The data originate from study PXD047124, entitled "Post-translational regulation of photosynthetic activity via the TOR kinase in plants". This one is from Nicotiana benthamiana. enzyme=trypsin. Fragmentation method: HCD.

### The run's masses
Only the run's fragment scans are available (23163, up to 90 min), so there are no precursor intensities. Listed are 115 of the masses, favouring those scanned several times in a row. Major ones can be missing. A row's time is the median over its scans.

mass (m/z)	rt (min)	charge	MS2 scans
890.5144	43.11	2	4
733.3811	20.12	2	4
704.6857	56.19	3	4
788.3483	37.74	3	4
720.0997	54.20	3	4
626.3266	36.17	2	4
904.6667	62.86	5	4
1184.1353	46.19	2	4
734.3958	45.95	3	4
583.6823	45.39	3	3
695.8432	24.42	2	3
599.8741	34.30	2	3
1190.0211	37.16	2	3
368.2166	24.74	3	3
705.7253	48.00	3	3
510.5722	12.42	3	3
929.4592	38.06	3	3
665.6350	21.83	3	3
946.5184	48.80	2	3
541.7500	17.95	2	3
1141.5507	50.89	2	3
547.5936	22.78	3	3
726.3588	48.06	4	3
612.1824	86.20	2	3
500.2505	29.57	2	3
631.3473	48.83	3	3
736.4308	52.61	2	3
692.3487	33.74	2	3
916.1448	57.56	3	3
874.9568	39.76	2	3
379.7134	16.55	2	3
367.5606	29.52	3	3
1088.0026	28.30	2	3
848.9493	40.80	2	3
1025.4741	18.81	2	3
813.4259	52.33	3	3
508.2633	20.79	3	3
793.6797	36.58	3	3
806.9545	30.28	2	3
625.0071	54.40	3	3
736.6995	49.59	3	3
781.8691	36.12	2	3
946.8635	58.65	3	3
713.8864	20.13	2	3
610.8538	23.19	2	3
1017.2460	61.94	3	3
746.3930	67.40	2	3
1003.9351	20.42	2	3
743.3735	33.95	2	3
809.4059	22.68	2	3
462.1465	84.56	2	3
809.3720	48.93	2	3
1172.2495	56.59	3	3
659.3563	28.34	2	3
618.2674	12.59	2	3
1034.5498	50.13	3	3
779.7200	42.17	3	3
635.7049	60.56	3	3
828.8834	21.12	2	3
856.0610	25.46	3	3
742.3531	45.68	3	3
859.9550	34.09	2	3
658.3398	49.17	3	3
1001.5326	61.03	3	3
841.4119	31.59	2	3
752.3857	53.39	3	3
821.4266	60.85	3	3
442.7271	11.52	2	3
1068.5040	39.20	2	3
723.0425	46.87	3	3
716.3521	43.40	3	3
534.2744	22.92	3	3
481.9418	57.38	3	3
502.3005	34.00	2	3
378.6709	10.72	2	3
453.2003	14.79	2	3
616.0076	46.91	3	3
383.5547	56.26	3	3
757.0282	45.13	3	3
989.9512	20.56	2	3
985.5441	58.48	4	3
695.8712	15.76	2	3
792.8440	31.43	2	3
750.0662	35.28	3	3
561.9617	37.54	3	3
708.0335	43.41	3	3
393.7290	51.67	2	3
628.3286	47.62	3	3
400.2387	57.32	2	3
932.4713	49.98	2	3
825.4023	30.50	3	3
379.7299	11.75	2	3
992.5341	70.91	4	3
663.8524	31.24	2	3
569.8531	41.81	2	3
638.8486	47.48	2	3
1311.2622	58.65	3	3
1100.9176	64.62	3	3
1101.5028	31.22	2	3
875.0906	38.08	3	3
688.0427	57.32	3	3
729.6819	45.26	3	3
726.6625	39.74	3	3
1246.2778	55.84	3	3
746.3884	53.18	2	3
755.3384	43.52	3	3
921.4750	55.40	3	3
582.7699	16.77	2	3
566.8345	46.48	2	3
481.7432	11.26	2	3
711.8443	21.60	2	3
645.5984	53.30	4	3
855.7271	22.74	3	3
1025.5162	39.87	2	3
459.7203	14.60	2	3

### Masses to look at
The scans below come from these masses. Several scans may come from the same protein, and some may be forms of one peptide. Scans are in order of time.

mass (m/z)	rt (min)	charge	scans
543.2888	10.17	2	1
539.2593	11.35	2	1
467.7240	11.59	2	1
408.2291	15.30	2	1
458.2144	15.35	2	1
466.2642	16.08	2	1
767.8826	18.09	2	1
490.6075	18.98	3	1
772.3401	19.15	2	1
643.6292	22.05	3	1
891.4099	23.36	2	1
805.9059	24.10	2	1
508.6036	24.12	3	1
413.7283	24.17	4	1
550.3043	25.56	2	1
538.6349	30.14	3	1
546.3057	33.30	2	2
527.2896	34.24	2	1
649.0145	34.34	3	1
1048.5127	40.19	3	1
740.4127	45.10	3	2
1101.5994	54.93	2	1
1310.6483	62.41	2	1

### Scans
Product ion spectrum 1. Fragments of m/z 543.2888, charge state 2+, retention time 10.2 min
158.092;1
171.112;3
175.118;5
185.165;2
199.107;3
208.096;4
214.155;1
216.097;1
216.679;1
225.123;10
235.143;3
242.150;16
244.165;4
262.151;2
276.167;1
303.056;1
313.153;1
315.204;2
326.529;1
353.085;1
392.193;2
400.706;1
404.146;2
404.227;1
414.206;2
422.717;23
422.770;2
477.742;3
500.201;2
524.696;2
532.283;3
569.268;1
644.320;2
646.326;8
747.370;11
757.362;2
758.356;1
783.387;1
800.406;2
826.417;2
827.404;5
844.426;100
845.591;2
Top hit: LQPTNQQTR (firm, 99%)
Protein: Uncharacterized protein LOC104209985 isoform X1 (LOC104209985, A0A1U7V4A9, Nicotiana sylvestris)
Peak assignments: 844.43 is y7, 422.72 is y7^2, 242.15 is b2, 747.37 is y6, 225.12 is b2-NH3, 646.33 is y5, 175.12 is y1, 827.40 is y7-NH3, 171.11 is int(PT-CO), 532.28 is y4, 199.11 is int(PT), 477.74 is y8-H2O^2, 826.42 is y7-H2O, 414.21 is y7-NH3^2, 569.27 is int(PTNQQ), 404.23 is y3, 276.17 is y2, 214.16 is a2, 313.15 is int(PTN), 158.09 is y1-NH3, 216.10 is int(TN)

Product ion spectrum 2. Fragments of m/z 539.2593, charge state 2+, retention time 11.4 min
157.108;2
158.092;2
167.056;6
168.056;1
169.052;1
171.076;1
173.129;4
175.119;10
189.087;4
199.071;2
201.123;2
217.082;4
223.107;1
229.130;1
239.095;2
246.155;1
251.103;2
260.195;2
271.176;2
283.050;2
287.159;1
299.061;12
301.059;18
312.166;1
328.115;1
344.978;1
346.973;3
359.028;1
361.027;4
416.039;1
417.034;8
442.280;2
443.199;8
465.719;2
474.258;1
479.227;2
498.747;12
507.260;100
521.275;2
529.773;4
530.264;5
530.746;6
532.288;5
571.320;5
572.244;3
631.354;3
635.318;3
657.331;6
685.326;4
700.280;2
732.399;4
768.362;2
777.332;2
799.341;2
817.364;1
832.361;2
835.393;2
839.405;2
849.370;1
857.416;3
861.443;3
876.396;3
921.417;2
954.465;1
Top hit: RGNDEIM(+15.99)AR (firm, 99%)
Protein: Aconitate hydratase (LOC107759563, A0A1S3WZQ8, Nicotiana tabacum)
Peak assignments: 507.26 is parent-CH4SO^2, 175.12 is y1, 443.20 is b4, 657.33 is a6, 530.75 is parent-NH3^2, 571.32 is y5-CH4SO, 685.33 is b6, 572.24 is b5, 635.32 is y5, 857.42 is y8-CH4SO, 158.09 is y1-NH3, 768.36 is b7-CH4SO, 839.41 is b8-CH4SO, 157.11 is y1-H2O, 921.42 is y8, 442.28 is y4-CH4SO, 832.36 is b7, 229.13 is y2-NH3, 246.16 is y2

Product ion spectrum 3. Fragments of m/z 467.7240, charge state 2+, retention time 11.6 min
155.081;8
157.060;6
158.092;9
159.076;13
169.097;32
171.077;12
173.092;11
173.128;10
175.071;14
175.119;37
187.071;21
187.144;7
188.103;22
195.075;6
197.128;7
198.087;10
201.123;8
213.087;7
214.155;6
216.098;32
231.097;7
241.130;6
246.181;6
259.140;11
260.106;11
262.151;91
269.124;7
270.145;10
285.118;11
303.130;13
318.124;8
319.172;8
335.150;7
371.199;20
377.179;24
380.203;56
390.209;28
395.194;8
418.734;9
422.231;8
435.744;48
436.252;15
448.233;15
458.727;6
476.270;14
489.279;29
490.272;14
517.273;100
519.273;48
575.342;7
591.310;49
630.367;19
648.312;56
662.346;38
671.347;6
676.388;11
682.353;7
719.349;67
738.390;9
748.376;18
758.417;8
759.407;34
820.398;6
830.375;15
Top hit: NTAEAIC(+57.02)R (firm, 99%)
Protein: P-type Ca(2+) transporter (LOC104227137, A0A1U7WCA2, Nicotiana sylvestris)
Peak assignments: 719.35 is y6, 648.31 is y5, 519.27 is y4, 175.12 is y1, 216.10 is b2, 188.10 is a2, 448.23 is y3, 259.14 is a3, 198.09 is b2-H2O, 158.09 is y1-NH3, 318.12 is y2-NH3, 335.15 is y2, 269.12 is b3-H2O, 820.40 is y7

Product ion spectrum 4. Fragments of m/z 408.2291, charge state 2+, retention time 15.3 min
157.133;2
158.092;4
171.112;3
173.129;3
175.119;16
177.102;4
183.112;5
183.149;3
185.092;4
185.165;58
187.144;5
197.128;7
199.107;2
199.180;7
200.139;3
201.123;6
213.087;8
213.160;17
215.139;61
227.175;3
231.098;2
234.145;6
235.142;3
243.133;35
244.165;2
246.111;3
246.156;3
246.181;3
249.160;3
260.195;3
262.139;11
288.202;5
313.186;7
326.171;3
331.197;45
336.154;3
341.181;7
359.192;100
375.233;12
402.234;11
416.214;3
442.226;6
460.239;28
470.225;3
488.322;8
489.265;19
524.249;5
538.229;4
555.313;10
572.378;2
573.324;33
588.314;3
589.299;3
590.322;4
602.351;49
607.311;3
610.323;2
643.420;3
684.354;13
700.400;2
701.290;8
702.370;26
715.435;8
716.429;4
Top hit: LEITPDK (firm, 98%)
Protein: Target of rapamycin complex subunit LST8 (LOC104218311, A0A1U7VYJ0, Nicotiana sylvestris)
Peak assignments: 359.19 is y3, 215.14 is a2, 243.13 is b2, 573.32 is y5, 460.24 is y4, 702.37 is y6, 684.35 is y6-H2O, 262.14 is y2, 555.31 is y5-H2O, 213.09 is int(PD), 341.18 is y3-H2O, 442.23 is y4-H2O, 185.09 is int(PD-CO), 171.11 is int(TP-CO), 199.11 is int(TP)

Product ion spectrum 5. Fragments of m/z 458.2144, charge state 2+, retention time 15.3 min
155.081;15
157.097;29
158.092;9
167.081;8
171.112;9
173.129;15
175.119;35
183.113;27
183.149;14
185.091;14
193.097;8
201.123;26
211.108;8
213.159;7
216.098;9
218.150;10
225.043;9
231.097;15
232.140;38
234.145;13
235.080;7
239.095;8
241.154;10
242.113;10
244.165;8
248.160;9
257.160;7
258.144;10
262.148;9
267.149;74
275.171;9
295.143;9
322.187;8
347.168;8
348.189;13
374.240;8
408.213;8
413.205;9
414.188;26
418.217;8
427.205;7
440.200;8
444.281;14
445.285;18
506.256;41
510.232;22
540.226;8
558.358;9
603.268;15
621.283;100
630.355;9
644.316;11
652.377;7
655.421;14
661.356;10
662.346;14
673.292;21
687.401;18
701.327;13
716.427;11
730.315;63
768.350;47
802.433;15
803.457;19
Top hit: FFDGTNSK (firm, 98%)
Protein: Protein disulfide-isomerase (PDI2, A0A9E7VCB0, Nicotiana benthamiana)
Peak assignments: 621.28 is y6, 267.15 is a2, 768.35 is y7, 506.26 is y5, 603.27 is y6-H2O, 348.19 is y3, 234.15 is y2, 295.14 is b2
Probably co-isolated: SPGYYDGR [z=2] - 175.12 is y1, 185.09 is b2, 232.14 is y2, 242.11 is b3, 347.17 is y3, 510.23 is y4, 673.29 is y5, 730.32 is y6

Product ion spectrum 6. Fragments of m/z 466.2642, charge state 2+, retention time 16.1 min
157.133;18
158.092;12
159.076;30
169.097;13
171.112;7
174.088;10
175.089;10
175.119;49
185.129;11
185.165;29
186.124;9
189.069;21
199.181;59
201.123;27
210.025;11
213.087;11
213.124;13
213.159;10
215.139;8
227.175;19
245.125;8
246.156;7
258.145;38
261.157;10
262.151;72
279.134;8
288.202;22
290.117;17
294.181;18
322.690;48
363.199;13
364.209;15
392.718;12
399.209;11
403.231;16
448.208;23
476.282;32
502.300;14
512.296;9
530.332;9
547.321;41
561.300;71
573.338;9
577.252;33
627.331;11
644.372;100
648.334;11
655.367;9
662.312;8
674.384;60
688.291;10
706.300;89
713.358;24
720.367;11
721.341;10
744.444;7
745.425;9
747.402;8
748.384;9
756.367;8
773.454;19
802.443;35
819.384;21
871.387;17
Top hit: SAVIIADSR (firm, 99%)
Protein: phenylalanine--tRNA ligase (LOC104230973, A0A1U7X5N2, Nicotiana sylvestris)
Peak assignments: 262.15 is y2, 561.30 is y5, 674.38 is y6, 175.12 is y1, 258.15 is b3, 159.08 is b2, 773.45 is y7, 158.09 is y1-NH3, 245.13 is y2-NH3

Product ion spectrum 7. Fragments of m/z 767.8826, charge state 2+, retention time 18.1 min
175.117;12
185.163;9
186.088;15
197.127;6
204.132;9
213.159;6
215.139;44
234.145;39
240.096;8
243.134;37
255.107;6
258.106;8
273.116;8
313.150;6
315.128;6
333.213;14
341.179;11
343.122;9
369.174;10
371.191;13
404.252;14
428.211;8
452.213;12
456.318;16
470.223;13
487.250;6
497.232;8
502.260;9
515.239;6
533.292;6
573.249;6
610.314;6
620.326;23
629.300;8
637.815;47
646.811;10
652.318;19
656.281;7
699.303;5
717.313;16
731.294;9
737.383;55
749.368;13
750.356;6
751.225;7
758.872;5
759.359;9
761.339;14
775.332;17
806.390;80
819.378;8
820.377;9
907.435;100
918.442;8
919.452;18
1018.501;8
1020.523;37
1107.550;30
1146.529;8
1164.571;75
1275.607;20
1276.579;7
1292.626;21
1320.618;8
Top hit: LEQGSLTGESEAVSK (firm, 99%)
Protein: P-type Ca(2+) transporter (LOC104227137, A0A1U7WCA2, Nicotiana sylvestris)
Peak assignments: 907.44 is y9, 806.39 is y8, 1164.57 is y12, 637.82 is y13-H2O^2, 215.14 is a2, 234.15 is y2, 1020.52 is y10, 243.13 is b2, 1107.55 is y11, 620.33 is y6, 1292.63 is y13, 1275.61 is y13-NH3, 186.09 is int(QG), 404.25 is y4, 333.21 is y3, 371.19 is b3, 749.37 is y7, 646.81 is y13^2, 759.36 is parent-NH3^2, 258.11 is int(EQ), 240.10 is int(EQ-H2O), 497.23 is b5-H2O, 428.21 is b4, 515.24 is b5, 533.29 is y5, 610.31 is b6-H2O, 487.25 is a5, 315.13 is int(EQG), 758.87 is parent-H2O^2

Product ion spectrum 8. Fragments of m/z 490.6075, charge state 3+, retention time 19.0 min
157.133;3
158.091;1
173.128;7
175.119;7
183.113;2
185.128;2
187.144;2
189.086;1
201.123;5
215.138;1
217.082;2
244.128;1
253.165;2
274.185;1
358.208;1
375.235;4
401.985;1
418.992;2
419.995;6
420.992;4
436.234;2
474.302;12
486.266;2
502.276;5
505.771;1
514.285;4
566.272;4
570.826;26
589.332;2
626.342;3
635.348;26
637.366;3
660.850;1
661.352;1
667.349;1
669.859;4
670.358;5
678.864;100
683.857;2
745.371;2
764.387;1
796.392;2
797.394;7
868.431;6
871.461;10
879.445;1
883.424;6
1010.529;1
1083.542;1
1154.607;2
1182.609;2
Top hit: ISEIRPGQDVTVR (firm, 99%)
Protein: Aconitate hydratase (LOC107759563, A0A1S3WZQ8, Nicotiana tabacum)
Peak assignments: 678.86 is y12^2, 635.35 is y11^2, 570.83 is y10^2, 474.30 is y4, 871.46 is y8, 175.12 is y1, 173.13 is a2, 201.12 is b2, 670.36 is y12-H2O^2 13C, 669.86 is y12-H2O^2, 514.29 is y9^2, 375.24 is y3, 626.34 is y11-H2O^2, 486.27 is int(SEIR), 217.08 is int(SE), 183.11 is b2-H2O, 589.33 is y5, 436.23 is y8^2, 158.09 is y1-NH3, 274.19 is y2, 189.09 is int(SE-CO), 358.21 is y3-NH3, 1010.53 is y9-NH3, 505.77 is y9-NH3^2

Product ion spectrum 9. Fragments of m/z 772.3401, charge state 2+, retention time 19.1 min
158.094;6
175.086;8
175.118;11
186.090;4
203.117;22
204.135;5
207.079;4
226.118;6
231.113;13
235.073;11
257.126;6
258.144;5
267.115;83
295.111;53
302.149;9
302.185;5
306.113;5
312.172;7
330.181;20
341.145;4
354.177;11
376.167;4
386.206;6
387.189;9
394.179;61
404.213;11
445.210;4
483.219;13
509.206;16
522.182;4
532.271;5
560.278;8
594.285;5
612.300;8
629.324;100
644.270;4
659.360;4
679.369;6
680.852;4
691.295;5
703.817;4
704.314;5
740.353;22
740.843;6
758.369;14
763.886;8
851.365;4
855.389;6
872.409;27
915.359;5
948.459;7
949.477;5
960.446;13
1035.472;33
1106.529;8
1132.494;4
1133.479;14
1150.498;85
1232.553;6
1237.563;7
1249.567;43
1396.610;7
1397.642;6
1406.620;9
Top hit: M(+15.99)FVDYNEPQQEK (firm, 99%)
Protein: Aconitate hydratase (LOC107759563, A0A1S3WZQ8, Nicotiana tabacum)
Peak assignments: 629.32 is y5, 1150.50 is y9, 267.12 is a2, 394.18 is b3, 295.11 is b2, 1249.57 is y10, 1035.47 is y8, 872.41 is y7, 740.35 is y6-H2O, 330.18 is b3-CH4SO, 509.21 is b4, 1133.48 is y9-NH3, 758.37 is y6, 483.22 is int(EPQQ), 231.11 is b2-CH4SO, 354.18 is int(PQQ), 404.21 is y3, 387.19 is y3-NH3, 612.30 is y5-NH3, 386.21 is y3-H2O, 257.13 is int(QQ), 226.12 is int(PQ), 855.39 is y7-NH3, 258.14 is y2-H2O, 532.27 is y4, 915.36 is b7, 445.21 is b4-CH4SO, 376.17 is b3-H2O, 341.15 is int(NEP), 522.18 is int(DYNE), 1132.49 is y9-H2O

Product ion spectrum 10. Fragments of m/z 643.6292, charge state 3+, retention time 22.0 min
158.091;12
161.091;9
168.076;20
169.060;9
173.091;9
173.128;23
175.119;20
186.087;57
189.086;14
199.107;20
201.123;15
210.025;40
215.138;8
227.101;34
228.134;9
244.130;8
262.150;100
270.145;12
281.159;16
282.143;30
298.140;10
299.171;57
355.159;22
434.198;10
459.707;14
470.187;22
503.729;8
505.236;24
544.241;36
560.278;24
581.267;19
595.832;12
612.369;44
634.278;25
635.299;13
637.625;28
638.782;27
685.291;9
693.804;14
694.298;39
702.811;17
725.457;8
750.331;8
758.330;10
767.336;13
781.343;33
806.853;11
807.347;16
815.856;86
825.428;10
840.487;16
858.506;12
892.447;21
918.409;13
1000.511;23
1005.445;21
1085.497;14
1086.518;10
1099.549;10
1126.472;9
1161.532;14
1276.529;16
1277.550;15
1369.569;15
Top hit: QGLPEQN(+0.98)GVSHFEAGDSR (firm, 98%)
Protein: a variant or close relative of Photosystem I reaction center subunit V, chloroplastic (LOC104226391, A0A1U7WPS2, Nicotiana sylvestris)
Peak assignments: 262.15 is y2, 815.86 is y15^2, 186.09 is b2, 299.17 is b3, 694.30 is y13-NH3^2, 544.24 is y10-NH3^2, 227.10 is int(PE), 781.34 is y7, 282.14 is b3-NH3, 637.63 is parent-H2O^3, 638.78 is y12^2, 634.28 is y6, 505.24 is y5, 355.16 is int(PEQ), 470.19 is int(PEQN(+0.98)), 1005.45 is y9, 199.11 is int(PE-CO), 168.08 is b2-H2O, 175.12 is y1, 581.27 is y11^2, 702.81 is y13^2, 281.16 is b3-H2O, 807.35 is y15-NH3^2, 693.80 is y13-H2O^2, 1161.53 is y11, 459.71 is y8^2, 767.34 is y14^2, 918.41 is y8, 158.09 is a2, 806.85 is y15-H2O^2, 758.33 is y14-H2O^2, 434.20 is y4, 169.06 is b2-NH3, 750.33 is b7-H2O, 244.13 is int(GVS)

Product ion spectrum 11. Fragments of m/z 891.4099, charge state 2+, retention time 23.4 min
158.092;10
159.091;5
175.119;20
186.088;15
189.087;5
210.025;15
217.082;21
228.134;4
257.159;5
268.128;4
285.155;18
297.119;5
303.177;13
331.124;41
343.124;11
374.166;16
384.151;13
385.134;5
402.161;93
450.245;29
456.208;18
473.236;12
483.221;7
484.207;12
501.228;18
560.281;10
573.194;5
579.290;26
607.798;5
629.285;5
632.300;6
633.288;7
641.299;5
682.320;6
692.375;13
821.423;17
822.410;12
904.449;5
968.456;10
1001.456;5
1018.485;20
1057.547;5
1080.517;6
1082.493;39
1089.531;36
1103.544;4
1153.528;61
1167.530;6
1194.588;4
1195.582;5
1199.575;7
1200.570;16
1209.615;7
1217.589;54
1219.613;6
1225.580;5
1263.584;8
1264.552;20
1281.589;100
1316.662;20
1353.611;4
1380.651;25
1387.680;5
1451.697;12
Top hit: SENAVQANM(+15.99)ELEFQR (firm, 99%)
Protein: Aconitate hydratase (LOC107759563, A0A1S3WZQ8, Nicotiana tabacum)
Peak assignments: 1281.59 is y10, 402.16 is b4, 1153.53 is y9, 1217.59 is y10-CH4SO, 331.12 is b3, 1082.49 is y8, 1089.53 is y9-CH4SO, 450.25 is y3, 579.29 is y4, 1380.65 is y11, 217.08 is b2, 1264.55 is y10-NH3, 1316.66 is y11-CH4SO, 175.12 is y1, 501.23 is b5, 285.16 is int(NAV), 821.42 is y6, 374.17 is a4, 186.09 is int(NA), 692.38 is y5, 303.18 is y2, 384.15 is b4-H2O, 484.21 is b5-NH3, 473.24 is a5, 1451.70 is y12, 968.46 is y7, 158.09 is y1-NH3, 1263.58 is y10-H2O, 483.22 is b5-H2O, 632.30 is y10-H2O^2, 682.32 is b7-H2O, 189.09 is a2, 629.29 is b6, 904.45 is y7-CH4SO, 641.30 is y10^2, 385.13 is b4-NH3, 228.13 is int(VQ)

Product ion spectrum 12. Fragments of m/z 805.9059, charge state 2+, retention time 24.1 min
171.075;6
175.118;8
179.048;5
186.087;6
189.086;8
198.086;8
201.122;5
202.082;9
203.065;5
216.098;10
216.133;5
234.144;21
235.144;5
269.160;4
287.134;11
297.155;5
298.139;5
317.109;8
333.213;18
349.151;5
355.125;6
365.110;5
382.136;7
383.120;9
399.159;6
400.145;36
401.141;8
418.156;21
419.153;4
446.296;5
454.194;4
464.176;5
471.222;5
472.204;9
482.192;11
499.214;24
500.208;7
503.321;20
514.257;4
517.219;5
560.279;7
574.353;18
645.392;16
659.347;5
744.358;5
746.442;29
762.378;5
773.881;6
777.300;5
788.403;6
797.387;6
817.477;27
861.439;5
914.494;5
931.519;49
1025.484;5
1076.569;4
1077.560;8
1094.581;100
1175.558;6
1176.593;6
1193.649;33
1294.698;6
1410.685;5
Top hit: SN(+0.98)NTVYNATAAGIVSK (fair, 65%); else SNN(+0.98)TVYNATAAGIVSK (speculative, 30%)
Protein: Cytochrome f (petA, Q3C1I8, Nicotiana sylvestris)
Peak assignments for the leading candidate: 1094.58 is y11, 931.52 is y10, 400.15 is b4-H2O, 1193.65 is y12, 746.44 is y8, 817.48 is y9, 499.21 is b5-H2O, 234.14 is y2, 418.16 is b4, 503.32 is y5, 333.21 is y3, 574.35 is y6, 645.39 is y7, 287.13 is int(NAT), 216.10 is int(NT), 317.11 is b3, 1077.56 is y11-NH3, 198.09 is int(NT-H2O), 1294.70 is y13, 797.39 is parent-NH3^2, 186.09 is int(NA), 517.22 is b5, 203.07 is b2, 349.15 is int(YNA), 446.30 is y4, 216.13 is y2-H2O, 914.49 is y10-NH3, 777.30 is b7-NH3, 201.12 is int(TV), 1076.57 is y11-H2O

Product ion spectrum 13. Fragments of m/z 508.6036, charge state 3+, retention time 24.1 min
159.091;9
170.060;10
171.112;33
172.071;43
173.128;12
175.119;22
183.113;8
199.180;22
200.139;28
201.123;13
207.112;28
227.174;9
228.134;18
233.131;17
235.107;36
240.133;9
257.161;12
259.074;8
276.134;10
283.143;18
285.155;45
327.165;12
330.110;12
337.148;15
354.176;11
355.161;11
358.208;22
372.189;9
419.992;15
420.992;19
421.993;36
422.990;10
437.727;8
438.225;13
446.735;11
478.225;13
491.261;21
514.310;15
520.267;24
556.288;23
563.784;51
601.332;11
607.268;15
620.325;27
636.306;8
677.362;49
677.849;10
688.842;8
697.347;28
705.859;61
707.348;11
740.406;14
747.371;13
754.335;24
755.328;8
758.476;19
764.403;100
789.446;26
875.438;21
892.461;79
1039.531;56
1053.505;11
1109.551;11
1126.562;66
Top hit: IGNLSFQSYRPNK (firm, 99%)
Protein: Cytochrome f (petA, Q3C1I8, Nicotiana sylvestris)
Peak assignments: 764.40 is y6, 892.46 is y7, 1126.56 is y9, 705.86 is y12^2, 1039.53 is y8, 563.78 is y9^2, 285.16 is b3, 172.07 is int(GN), 235.11 is int(SF), 171.11 is b2, 697.35 is y12-NH3^2, 200.14 is int(NL-CO), 207.11 is int(SF-CO), 620.33 is y10^2, 520.27 is y8^2, 358.21 is y3, 875.44 is y7-NH3, 228.13 is int(NL), 514.31 is y4, 747.37 is y6-NH3, 201.12 is int(LS), 438.23 is y7-NH3^2, 257.16 is a3, 173.13 is int(LS-CO), 446.74 is y7^2, 276.13 is int(FQ), 372.19 is int(GNLS), 437.73 is y7-H2O^2, 183.11 is int(LS-H2O)

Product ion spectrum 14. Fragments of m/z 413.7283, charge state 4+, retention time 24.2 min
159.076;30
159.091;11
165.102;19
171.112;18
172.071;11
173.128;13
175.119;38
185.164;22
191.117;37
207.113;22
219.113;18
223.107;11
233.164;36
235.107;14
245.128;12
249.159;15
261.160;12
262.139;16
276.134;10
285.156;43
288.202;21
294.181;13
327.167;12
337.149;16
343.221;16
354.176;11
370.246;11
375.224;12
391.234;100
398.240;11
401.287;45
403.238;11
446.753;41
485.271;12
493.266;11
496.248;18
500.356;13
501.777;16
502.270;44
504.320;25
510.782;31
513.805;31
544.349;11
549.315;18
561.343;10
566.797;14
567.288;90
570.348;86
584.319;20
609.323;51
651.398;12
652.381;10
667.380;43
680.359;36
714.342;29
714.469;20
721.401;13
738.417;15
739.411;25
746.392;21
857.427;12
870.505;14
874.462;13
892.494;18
Against scan 13, the neutral mass is about 128.10 Da heavier. The peaks in common include scan 13's b2 and b3. Shifted by that mass, divided by the ion's charge: that scan's y6 to 892.49 (y7 here), y7^2 to 510.78 (y8^2 here), y8^2 to 584.32 (y9^2 here).
Top hit: IGNLSFQSYRPNKK (firm, 99%)
Protein: Cytochrome f (petA, Q3C1I8, Nicotiana sylvestris)
Peak assignments: 502.27 is y8-NH3^2, 285.16 is b3, 446.75 is y7^2, 510.78 is y8^2, 584.32 is y9^2, 892.49 is y7, 171.11 is b2, 501.78 is y8-H2O^2, 485.27 is b5, 403.24 is y6^2, 398.24 is b4, 370.25 is a4
Probably co-isolated: VLRPEGSVILR [z=3] - 175.12 is y1, 288.20 is y2, 401.29 is y3, 500.36 is y4, 739.41 is b7, 870.51 is y8

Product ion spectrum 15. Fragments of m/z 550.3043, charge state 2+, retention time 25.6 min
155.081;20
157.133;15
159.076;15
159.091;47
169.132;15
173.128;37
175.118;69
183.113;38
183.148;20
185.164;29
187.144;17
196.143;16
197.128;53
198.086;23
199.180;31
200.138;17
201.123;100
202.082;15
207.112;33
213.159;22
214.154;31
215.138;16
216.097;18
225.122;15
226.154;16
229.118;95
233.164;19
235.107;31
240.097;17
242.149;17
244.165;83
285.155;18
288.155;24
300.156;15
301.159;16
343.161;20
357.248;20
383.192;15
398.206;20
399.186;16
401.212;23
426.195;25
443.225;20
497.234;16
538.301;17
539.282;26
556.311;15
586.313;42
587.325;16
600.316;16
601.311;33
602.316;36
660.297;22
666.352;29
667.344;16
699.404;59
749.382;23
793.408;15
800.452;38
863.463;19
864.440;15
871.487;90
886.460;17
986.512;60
Top hit: LDATLNDLPK (firm, 99%)
Protein: Protein disulfide-isomerase (PDI2, A0A9E7VCB0, Nicotiana benthamiana)
Peak assignments: 201.12 is a2, 229.12 is b2, 871.49 is y8, 244.17 is y2, 986.51 is y9, 699.40 is y6, 586.31 is y5, 800.45 is y7, 343.16 is int(LND), 357.25 is y3, 226.15 is y2-H2O, 300.16 is b3, 383.19 is b4-H2O

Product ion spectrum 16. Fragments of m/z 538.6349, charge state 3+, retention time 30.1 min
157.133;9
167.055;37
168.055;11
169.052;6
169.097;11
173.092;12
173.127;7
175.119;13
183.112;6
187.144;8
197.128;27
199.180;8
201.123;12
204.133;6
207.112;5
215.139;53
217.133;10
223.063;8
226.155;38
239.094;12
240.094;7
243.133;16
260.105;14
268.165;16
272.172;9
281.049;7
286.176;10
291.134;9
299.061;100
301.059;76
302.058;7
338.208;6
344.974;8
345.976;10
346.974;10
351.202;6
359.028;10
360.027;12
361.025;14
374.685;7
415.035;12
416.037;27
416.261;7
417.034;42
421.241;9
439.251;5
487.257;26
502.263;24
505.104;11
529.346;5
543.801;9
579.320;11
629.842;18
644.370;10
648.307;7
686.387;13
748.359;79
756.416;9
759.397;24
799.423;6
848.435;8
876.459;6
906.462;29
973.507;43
Top hit: EILTALPKPGGGEFGK (firm, 99%)
Protein: Aconitate hydratase (LOC107759563, A0A1S3WZQ8, Nicotiana tabacum)
Peak assignments: 748.36 is y8, 215.14 is a2, 973.51 is y10, 487.26 is y10^2, 629.84 is y13^2, 268.17 is int(LTA-H2O), 243.13 is b2, 686.39 is y14^2, 579.32 is y12^2, 286.18 is int(LTA), 543.80 is y11^2, 374.69 is y8^2, 351.20 is y3, 876.46 is y9, 204.13 is y2, 338.21 is b3-H2O, 439.25 is b4-H2O

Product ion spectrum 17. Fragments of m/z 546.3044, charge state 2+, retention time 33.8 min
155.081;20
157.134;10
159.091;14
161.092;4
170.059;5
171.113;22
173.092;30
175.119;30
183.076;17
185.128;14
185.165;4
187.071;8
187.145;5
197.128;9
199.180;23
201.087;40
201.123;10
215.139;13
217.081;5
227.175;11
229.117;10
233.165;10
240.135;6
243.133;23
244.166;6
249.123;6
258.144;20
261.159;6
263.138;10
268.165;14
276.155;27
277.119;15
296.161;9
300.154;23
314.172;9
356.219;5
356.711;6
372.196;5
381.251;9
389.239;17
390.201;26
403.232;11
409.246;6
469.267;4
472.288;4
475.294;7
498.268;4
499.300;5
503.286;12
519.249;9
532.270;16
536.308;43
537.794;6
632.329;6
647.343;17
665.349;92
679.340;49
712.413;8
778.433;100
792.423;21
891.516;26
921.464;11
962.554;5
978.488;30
Top hit: EAIIEFIEK (fair, 70%); else EALIEFIEK (speculative, 30%)
Protein: Protein disulfide-isomerase (PDI2, A0A9E7VCB0, Nicotiana benthamiana)
Peak assignments for the leading candidate: 778.43 is y6, 665.35 is y5, 536.31 is y4, 201.09 is b2, 173.09 is a2, 276.16 is y2, 891.52 is y7, 390.20 is int(IEF), 199.18 is int(II-CO), 243.13 is int(IE), 258.14 is y2-H2O, 183.08 is b2-H2O, 647.34 is y5-H2O, 389.24 is y3, 277.12 is int(EF), 185.13 is int(AI), 215.14 is int(IE-CO), 503.29 is int(IIEF), 227.18 is int(II), 157.13 is int(AI-CO), 233.17 is int(FI-CO), 314.17 is b3, 296.16 is b3-H2O, 249.12 is int(EF-CO), 537.79 is parent-NH3^2, 409.25 is b4-H2O, 261.16 is int(FI), 356.22 is int(IIE), 962.55 is y8

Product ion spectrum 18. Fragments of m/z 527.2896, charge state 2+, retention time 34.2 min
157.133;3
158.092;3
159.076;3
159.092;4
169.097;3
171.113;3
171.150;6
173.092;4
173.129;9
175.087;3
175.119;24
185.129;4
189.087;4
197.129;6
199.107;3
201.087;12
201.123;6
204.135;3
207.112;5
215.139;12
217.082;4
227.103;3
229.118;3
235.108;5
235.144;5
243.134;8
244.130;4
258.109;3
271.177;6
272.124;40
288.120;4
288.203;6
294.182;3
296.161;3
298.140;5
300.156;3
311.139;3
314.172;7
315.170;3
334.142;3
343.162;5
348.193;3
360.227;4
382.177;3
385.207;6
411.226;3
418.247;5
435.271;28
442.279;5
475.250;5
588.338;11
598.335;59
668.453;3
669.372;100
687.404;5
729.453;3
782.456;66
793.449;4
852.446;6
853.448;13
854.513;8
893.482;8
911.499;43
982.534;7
Top hit: AAELAYFLR (firm, 99%)
Protein: Photosystem I assembly protein Ycf4 (ycf4, Q3C1J0, Nicotiana sylvestris)
Peak assignments: 669.37 is y5, 782.46 is y6, 598.34 is y4, 911.50 is y7, 272.12 is b3, 435.27 is y3, 175.12 is y1, 215.14 is int(EL-CO), 201.09 is int(AE), 243.13 is int(EL), 893.48 is y7-H2O, 314.17 is int(AEL), 982.53 is y8, 288.20 is y2, 385.21 is b4, 271.18 is y2-NH3, 235.11 is int(AY), 418.25 is y3-NH3, 207.11 is int(AY-CO), 173.09 is int(AE-CO), 185.13 is int(LA), 244.13 is a3, 382.18 is int(AYF), 157.13 is int(LA-CO), 296.16 is int(AEL-H2O), 158.09 is y1-NH3, 348.19 is int(LAY), 311.14 is int(YF)

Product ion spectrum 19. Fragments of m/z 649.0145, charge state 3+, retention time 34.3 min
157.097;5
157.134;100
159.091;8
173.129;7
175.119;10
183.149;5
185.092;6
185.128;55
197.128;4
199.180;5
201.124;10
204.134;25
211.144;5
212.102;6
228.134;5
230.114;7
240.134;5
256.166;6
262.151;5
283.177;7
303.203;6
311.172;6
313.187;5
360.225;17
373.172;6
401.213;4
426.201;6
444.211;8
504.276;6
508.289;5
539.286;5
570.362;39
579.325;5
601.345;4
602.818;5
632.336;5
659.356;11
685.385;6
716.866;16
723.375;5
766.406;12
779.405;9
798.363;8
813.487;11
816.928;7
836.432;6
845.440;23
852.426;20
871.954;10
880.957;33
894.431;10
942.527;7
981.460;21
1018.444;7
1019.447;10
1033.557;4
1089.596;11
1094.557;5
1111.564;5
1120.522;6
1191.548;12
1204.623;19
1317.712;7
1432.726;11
Top hit: ALAGTVDIDFEKDPIGVGK (firm, 99%)
Protein: Aconitate hydratase (LOC107759563, A0A1S3WZQ8, Nicotiana tabacum)
Peak assignments: 157.13 is a2, 185.13 is b2, 570.36 is y6, 880.96 is y17^2, 204.13 is y2, 845.44 is y16^2, 1204.62 is y11, 360.23 is y4, 716.87 is y13^2, 766.41 is y14^2, 659.36 is y12^2, 1089.60 is y10, 813.49 is y8, 1432.73 is y13, 871.95 is y17-H2O^2, 201.12 is int(TV), 173.13 is int(TV-CO), 816.93 is y15^2, 230.11 is int(AGT), 942.53 is y9, 1317.71 is y12, 303.20 is y3, 212.10 is int(AGT-H2O), 256.17 is b3, 373.17 is int(EKD), 836.43 is y16-H2O^2, 685.39 is y7, 313.19 is b4, 157.10 is int(GV), 183.15 is int(PI-CO), 602.82 is y11^2, 211.14 is int(PI)

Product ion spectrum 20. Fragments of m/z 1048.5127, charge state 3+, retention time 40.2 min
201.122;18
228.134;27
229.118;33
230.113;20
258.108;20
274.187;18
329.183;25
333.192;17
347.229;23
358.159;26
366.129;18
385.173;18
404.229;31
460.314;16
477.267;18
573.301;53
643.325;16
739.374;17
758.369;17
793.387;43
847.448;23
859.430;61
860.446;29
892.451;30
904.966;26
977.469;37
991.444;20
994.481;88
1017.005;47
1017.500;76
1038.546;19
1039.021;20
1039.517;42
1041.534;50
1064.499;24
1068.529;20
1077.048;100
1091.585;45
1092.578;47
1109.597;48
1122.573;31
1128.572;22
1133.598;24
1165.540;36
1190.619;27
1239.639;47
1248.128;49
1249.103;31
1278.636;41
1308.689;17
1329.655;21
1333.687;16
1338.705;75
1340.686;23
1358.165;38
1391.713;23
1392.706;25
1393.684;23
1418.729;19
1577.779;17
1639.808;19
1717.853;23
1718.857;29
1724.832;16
Top hit: LDEAGYDNIAC(+57.02)ITSGLQTVKPGTFDSVGSK (good, 90%)
Protein: Rhodanese-like domain-containing protein 9, chloroplastic (LOC107817113, A0A1S4CBP2, Nicotiana tabacum)
Peak assignments: 1077.05 is y21^2, 994.48 is y10, 1041.53 is y20^2, 1248.13 is y24^2, 1358.17 is y26^2, 977.47 is y10-NH3, 229.12 is b2, 1122.57 is y11, 1190.62 is y23^2, 904.97 is y18^2, 358.16 is b3, 329.18 is int(QTV), 1133.60 is y22^2, 1393.68 is y27^2, 1329.66 is y25^2, 258.11 is int(EAG), 1068.53 is y21-NH3^2, 991.44 is b9, 477.27 is y5, 201.12 is a2, 739.37 is y7

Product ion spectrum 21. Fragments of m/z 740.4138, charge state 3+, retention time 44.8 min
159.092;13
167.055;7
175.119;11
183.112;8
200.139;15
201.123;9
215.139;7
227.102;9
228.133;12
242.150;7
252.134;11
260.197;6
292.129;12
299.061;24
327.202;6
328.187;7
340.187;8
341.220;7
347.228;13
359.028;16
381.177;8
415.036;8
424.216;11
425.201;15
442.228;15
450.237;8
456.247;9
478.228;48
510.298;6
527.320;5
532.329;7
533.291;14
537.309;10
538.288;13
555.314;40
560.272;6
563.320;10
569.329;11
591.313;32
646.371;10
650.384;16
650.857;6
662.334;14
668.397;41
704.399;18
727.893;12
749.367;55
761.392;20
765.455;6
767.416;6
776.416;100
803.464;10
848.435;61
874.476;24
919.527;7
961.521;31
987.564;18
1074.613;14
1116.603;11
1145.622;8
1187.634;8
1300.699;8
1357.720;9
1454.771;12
Top hit: QVVDIIPPGPELLVSEGESIK (firm, 99%)
Protein: Cytochrome f (petA, Q3C1I8, Nicotiana sylvestris)
Peak assignments: 776.42 is y15^2, 848.44 is y8, 749.37 is y7, 478.23 is int(PPGPE), 668.40 is b6, 555.31 is b5, 591.31 is int(PPGPEL), 961.52 is y9, 650.38 is b6-H2O, 200.14 is a2, 425.20 is b4-NH3, 442.23 is b4, 662.33 is y6, 533.29 is y5, 1074.61 is y10, 347.23 is y3, 538.29 is b5-NH3, 228.13 is b2, 727.89 is y14^2, 1454.77 is y14, 252.13 is int(PPG), 424.22 is b4-H2O, 537.31 is b5-H2O, 201.12 is int(SI), 1357.72 is y13, 227.10 is int(PE), 340.19 is int(PEL), 381.18 is int(PGPE), 1300.70 is y12, 183.11 is int(SI-H2O), 1145.62 is b11, 328.19 is int(VDI), 919.53 is b9, 650.86 is y12^2, 327.20 is b3, 767.42 is y15-H2O^2, 260.20 is y2, 765.46 is b7, 527.32 is a5

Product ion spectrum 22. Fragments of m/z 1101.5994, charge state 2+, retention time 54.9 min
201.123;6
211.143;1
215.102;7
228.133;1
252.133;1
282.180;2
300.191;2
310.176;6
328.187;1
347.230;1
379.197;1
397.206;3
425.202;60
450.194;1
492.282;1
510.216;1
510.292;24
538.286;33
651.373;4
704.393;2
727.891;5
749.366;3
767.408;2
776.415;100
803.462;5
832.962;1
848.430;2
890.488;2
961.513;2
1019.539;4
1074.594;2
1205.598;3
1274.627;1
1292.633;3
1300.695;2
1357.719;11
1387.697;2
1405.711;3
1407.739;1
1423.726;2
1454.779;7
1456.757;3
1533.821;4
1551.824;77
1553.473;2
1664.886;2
Relative to scan 21, this peptide measures about 17.04 Da lighter. Shared peaks include scan 21's y8, y9, y10, y12, y13, y14, y14^2 and y15^2. Moved by the same mass: scan 21's b4 to 425.20, b5 to 538.29, b6 to 651.37.
Top hit: (-17.03)-QVVDIIPPGPELLVSEGESIK (firm, 99%)
Protein: Cytochrome f (petA, Q3C1I8, Nicotiana sylvestris)
Peak assignments: 776.42 is y15^2, 1551.82 is y15, 425.20 is b4, 538.29 is b5, 510.29 is a5, 1357.72 is y13, 215.10 is int(VD), 1454.78 is y14, 201.12 is int(SI), 310.18 is b3, 727.89 is y14^2, 651.37 is b6, 1533.82 is y15-H2O, 397.21 is a4, 749.37 is y7, 1664.89 is y16, 282.18 is a3, 848.43 is y8, 300.19 is int(LVS), 767.41 is y15-H2O^2, 961.51 is y9, 1300.70 is y12, 1074.59 is y10, 211.14 is int(IP), 832.96 is y16^2, 328.19 is int(VDI), 252.13 is int(PPG), 347.23 is y3

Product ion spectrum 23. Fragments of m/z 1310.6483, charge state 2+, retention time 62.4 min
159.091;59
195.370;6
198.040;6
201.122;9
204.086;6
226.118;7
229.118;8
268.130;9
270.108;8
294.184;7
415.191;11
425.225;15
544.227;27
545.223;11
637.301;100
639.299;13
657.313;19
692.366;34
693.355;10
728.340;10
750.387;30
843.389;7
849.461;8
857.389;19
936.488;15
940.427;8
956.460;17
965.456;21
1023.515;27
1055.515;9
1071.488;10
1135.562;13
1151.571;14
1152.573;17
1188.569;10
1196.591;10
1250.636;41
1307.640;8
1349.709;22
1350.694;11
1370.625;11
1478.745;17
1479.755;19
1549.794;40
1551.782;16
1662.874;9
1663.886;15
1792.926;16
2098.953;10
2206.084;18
Top hit: DIWPSTEEIAEVVQSSVLPDMFK (firm, 99%)
Protein: Aconitate hydratase (LOC107759563, A0A1S3WZQ8, Nicotiana tabacum)
Peak assignments: 637.30 is y5, 159.09 is imm W, 1250.64 is y11, 1549.79 is y14, 750.39 is y6, 544.23 is int(PSTEE), 1023.52 is y9, 1349.71 is y12, 1479.76 is y13 13C, 657.31 is int(PSTEEI), 2206.08 is y20, 1152.57 is y10 13C, 1478.75 is y13, 1663.89 is y15 13C, 425.23 is y3, 936.49 is y8, 1151.57 is y10, 1370.63 is b12, 415.19 is b3, 1196.59 is y21^2, 1071.49 is b9, 1662.87 is y15, 201.12 is a2, 849.46 is y7, 229.12 is b2, 294.18 is y2

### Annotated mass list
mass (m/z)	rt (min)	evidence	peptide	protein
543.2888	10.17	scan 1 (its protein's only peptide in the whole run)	LQPTNQQTR	Uncharacterized protein LOC104209985 isoform X1 (A0A1U7V4A9) (rests on one peptide)
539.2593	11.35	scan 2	RGNDEIM(+15.99)AR	Aconitate hydratase (A0A1S3WZQ8)
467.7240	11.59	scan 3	NTAEAIC(+57.02)R	P-type Ca(2+) transporter (A0A1U7WCA2)
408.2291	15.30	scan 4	LEITPDK	Target of rapamycin complex subunit LST8 (A0A1U7VYJ0)
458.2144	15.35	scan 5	FFDGTNSK	PDI2
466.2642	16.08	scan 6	SAVIIADSR	phenylalanine--tRNA ligase (A0A1U7X5N2)
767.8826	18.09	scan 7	LEQGSLTGESEAVSK	P-type Ca(2+) transporter (A0A1U7WCA2)
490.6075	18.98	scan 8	ISEIRPGQDVTVR	Aconitate hydratase (A0A1S3WZQ8)
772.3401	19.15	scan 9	M(+15.99)FVDYNEPQQEK	Aconitate hydratase (A0A1S3WZQ8)
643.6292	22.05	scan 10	QGLPEQN(+0.98)GVSHFEAGDSR	a variant or close relative of Photosystem I reaction center subunit V, chloroplastic (A0A1U7WPS2)
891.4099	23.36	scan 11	SENAVQANM(+15.99)ELEFQR	Aconitate hydratase (A0A1S3WZQ8)
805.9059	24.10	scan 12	SN(+0.98)NTVYNATAAGIVSK (site uncertain)	petA
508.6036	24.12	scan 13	IGNLSFQSYRPNK	petA
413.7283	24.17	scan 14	IGNLSFQSYRPNKK	petA
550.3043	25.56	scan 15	LDATLNDLPK	PDI2
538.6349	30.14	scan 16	EILTALPKPGGGEFGK	Aconitate hydratase (A0A1S3WZQ8)
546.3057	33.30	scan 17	EAIIEFIEK (I or L uncertain)	PDI2
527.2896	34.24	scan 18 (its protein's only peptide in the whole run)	AAELAYFLR	ycf4 (rests on one peptide)
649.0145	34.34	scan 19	ALAGTVDIDFEKDPIGVGK	Aconitate hydratase (A0A1S3WZQ8)
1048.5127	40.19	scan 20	LDEAGYDNIAC(+57.02)ITSGLQTVKPGTFDSVGSK	Rhodanese-like domain-containing protein 9, chloroplastic (A0A1S4CBP2)
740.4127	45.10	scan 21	QVVDIIPPGPELLVSEGESIK	petA
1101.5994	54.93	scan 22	(-17.03)-QVVDIIPPGPELLVSEGESIK	petA
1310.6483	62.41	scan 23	DIWPSTEEIAEVVQSSVLPDMFK	Aconitate hydratase (A0A1S3WZQ8)

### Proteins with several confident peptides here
- Scans 2, 8, 9, 11, 16, 19 and 23: 7 peptides of Aconitate hydratase (LOC107759563, A0A1S3WZQ8, Nicotiana tabacum). These scans cover residues 108-123, 238-252, 445-456, 664-682, 691-713, 816-824 and 947-959 of its 997 residues.
- Scans 3 and 7: 2 peptides of P-type Ca(2+) transporter (LOC104227137, A0A1U7WCA2, Nicotiana sylvestris). These scans cover residues 200-214 and 661-668 of its 1062 residues.
- Scans 5, 15 and 17: 3 peptides of Protein disulfide-isomerase (PDI2, A0A9E7VCB0, Nicotiana benthamiana). These scans cover residues 260-267, 429-438 and 468-476 of its 496 residues.
- Scans 12, 13, 14, 21 and 22: 4 peptides of Cytochrome f (petA, Q3C1I8, Nicotiana sylvestris). These scans cover residues 132-145, 201-216 and 237-257 of its 320 residues.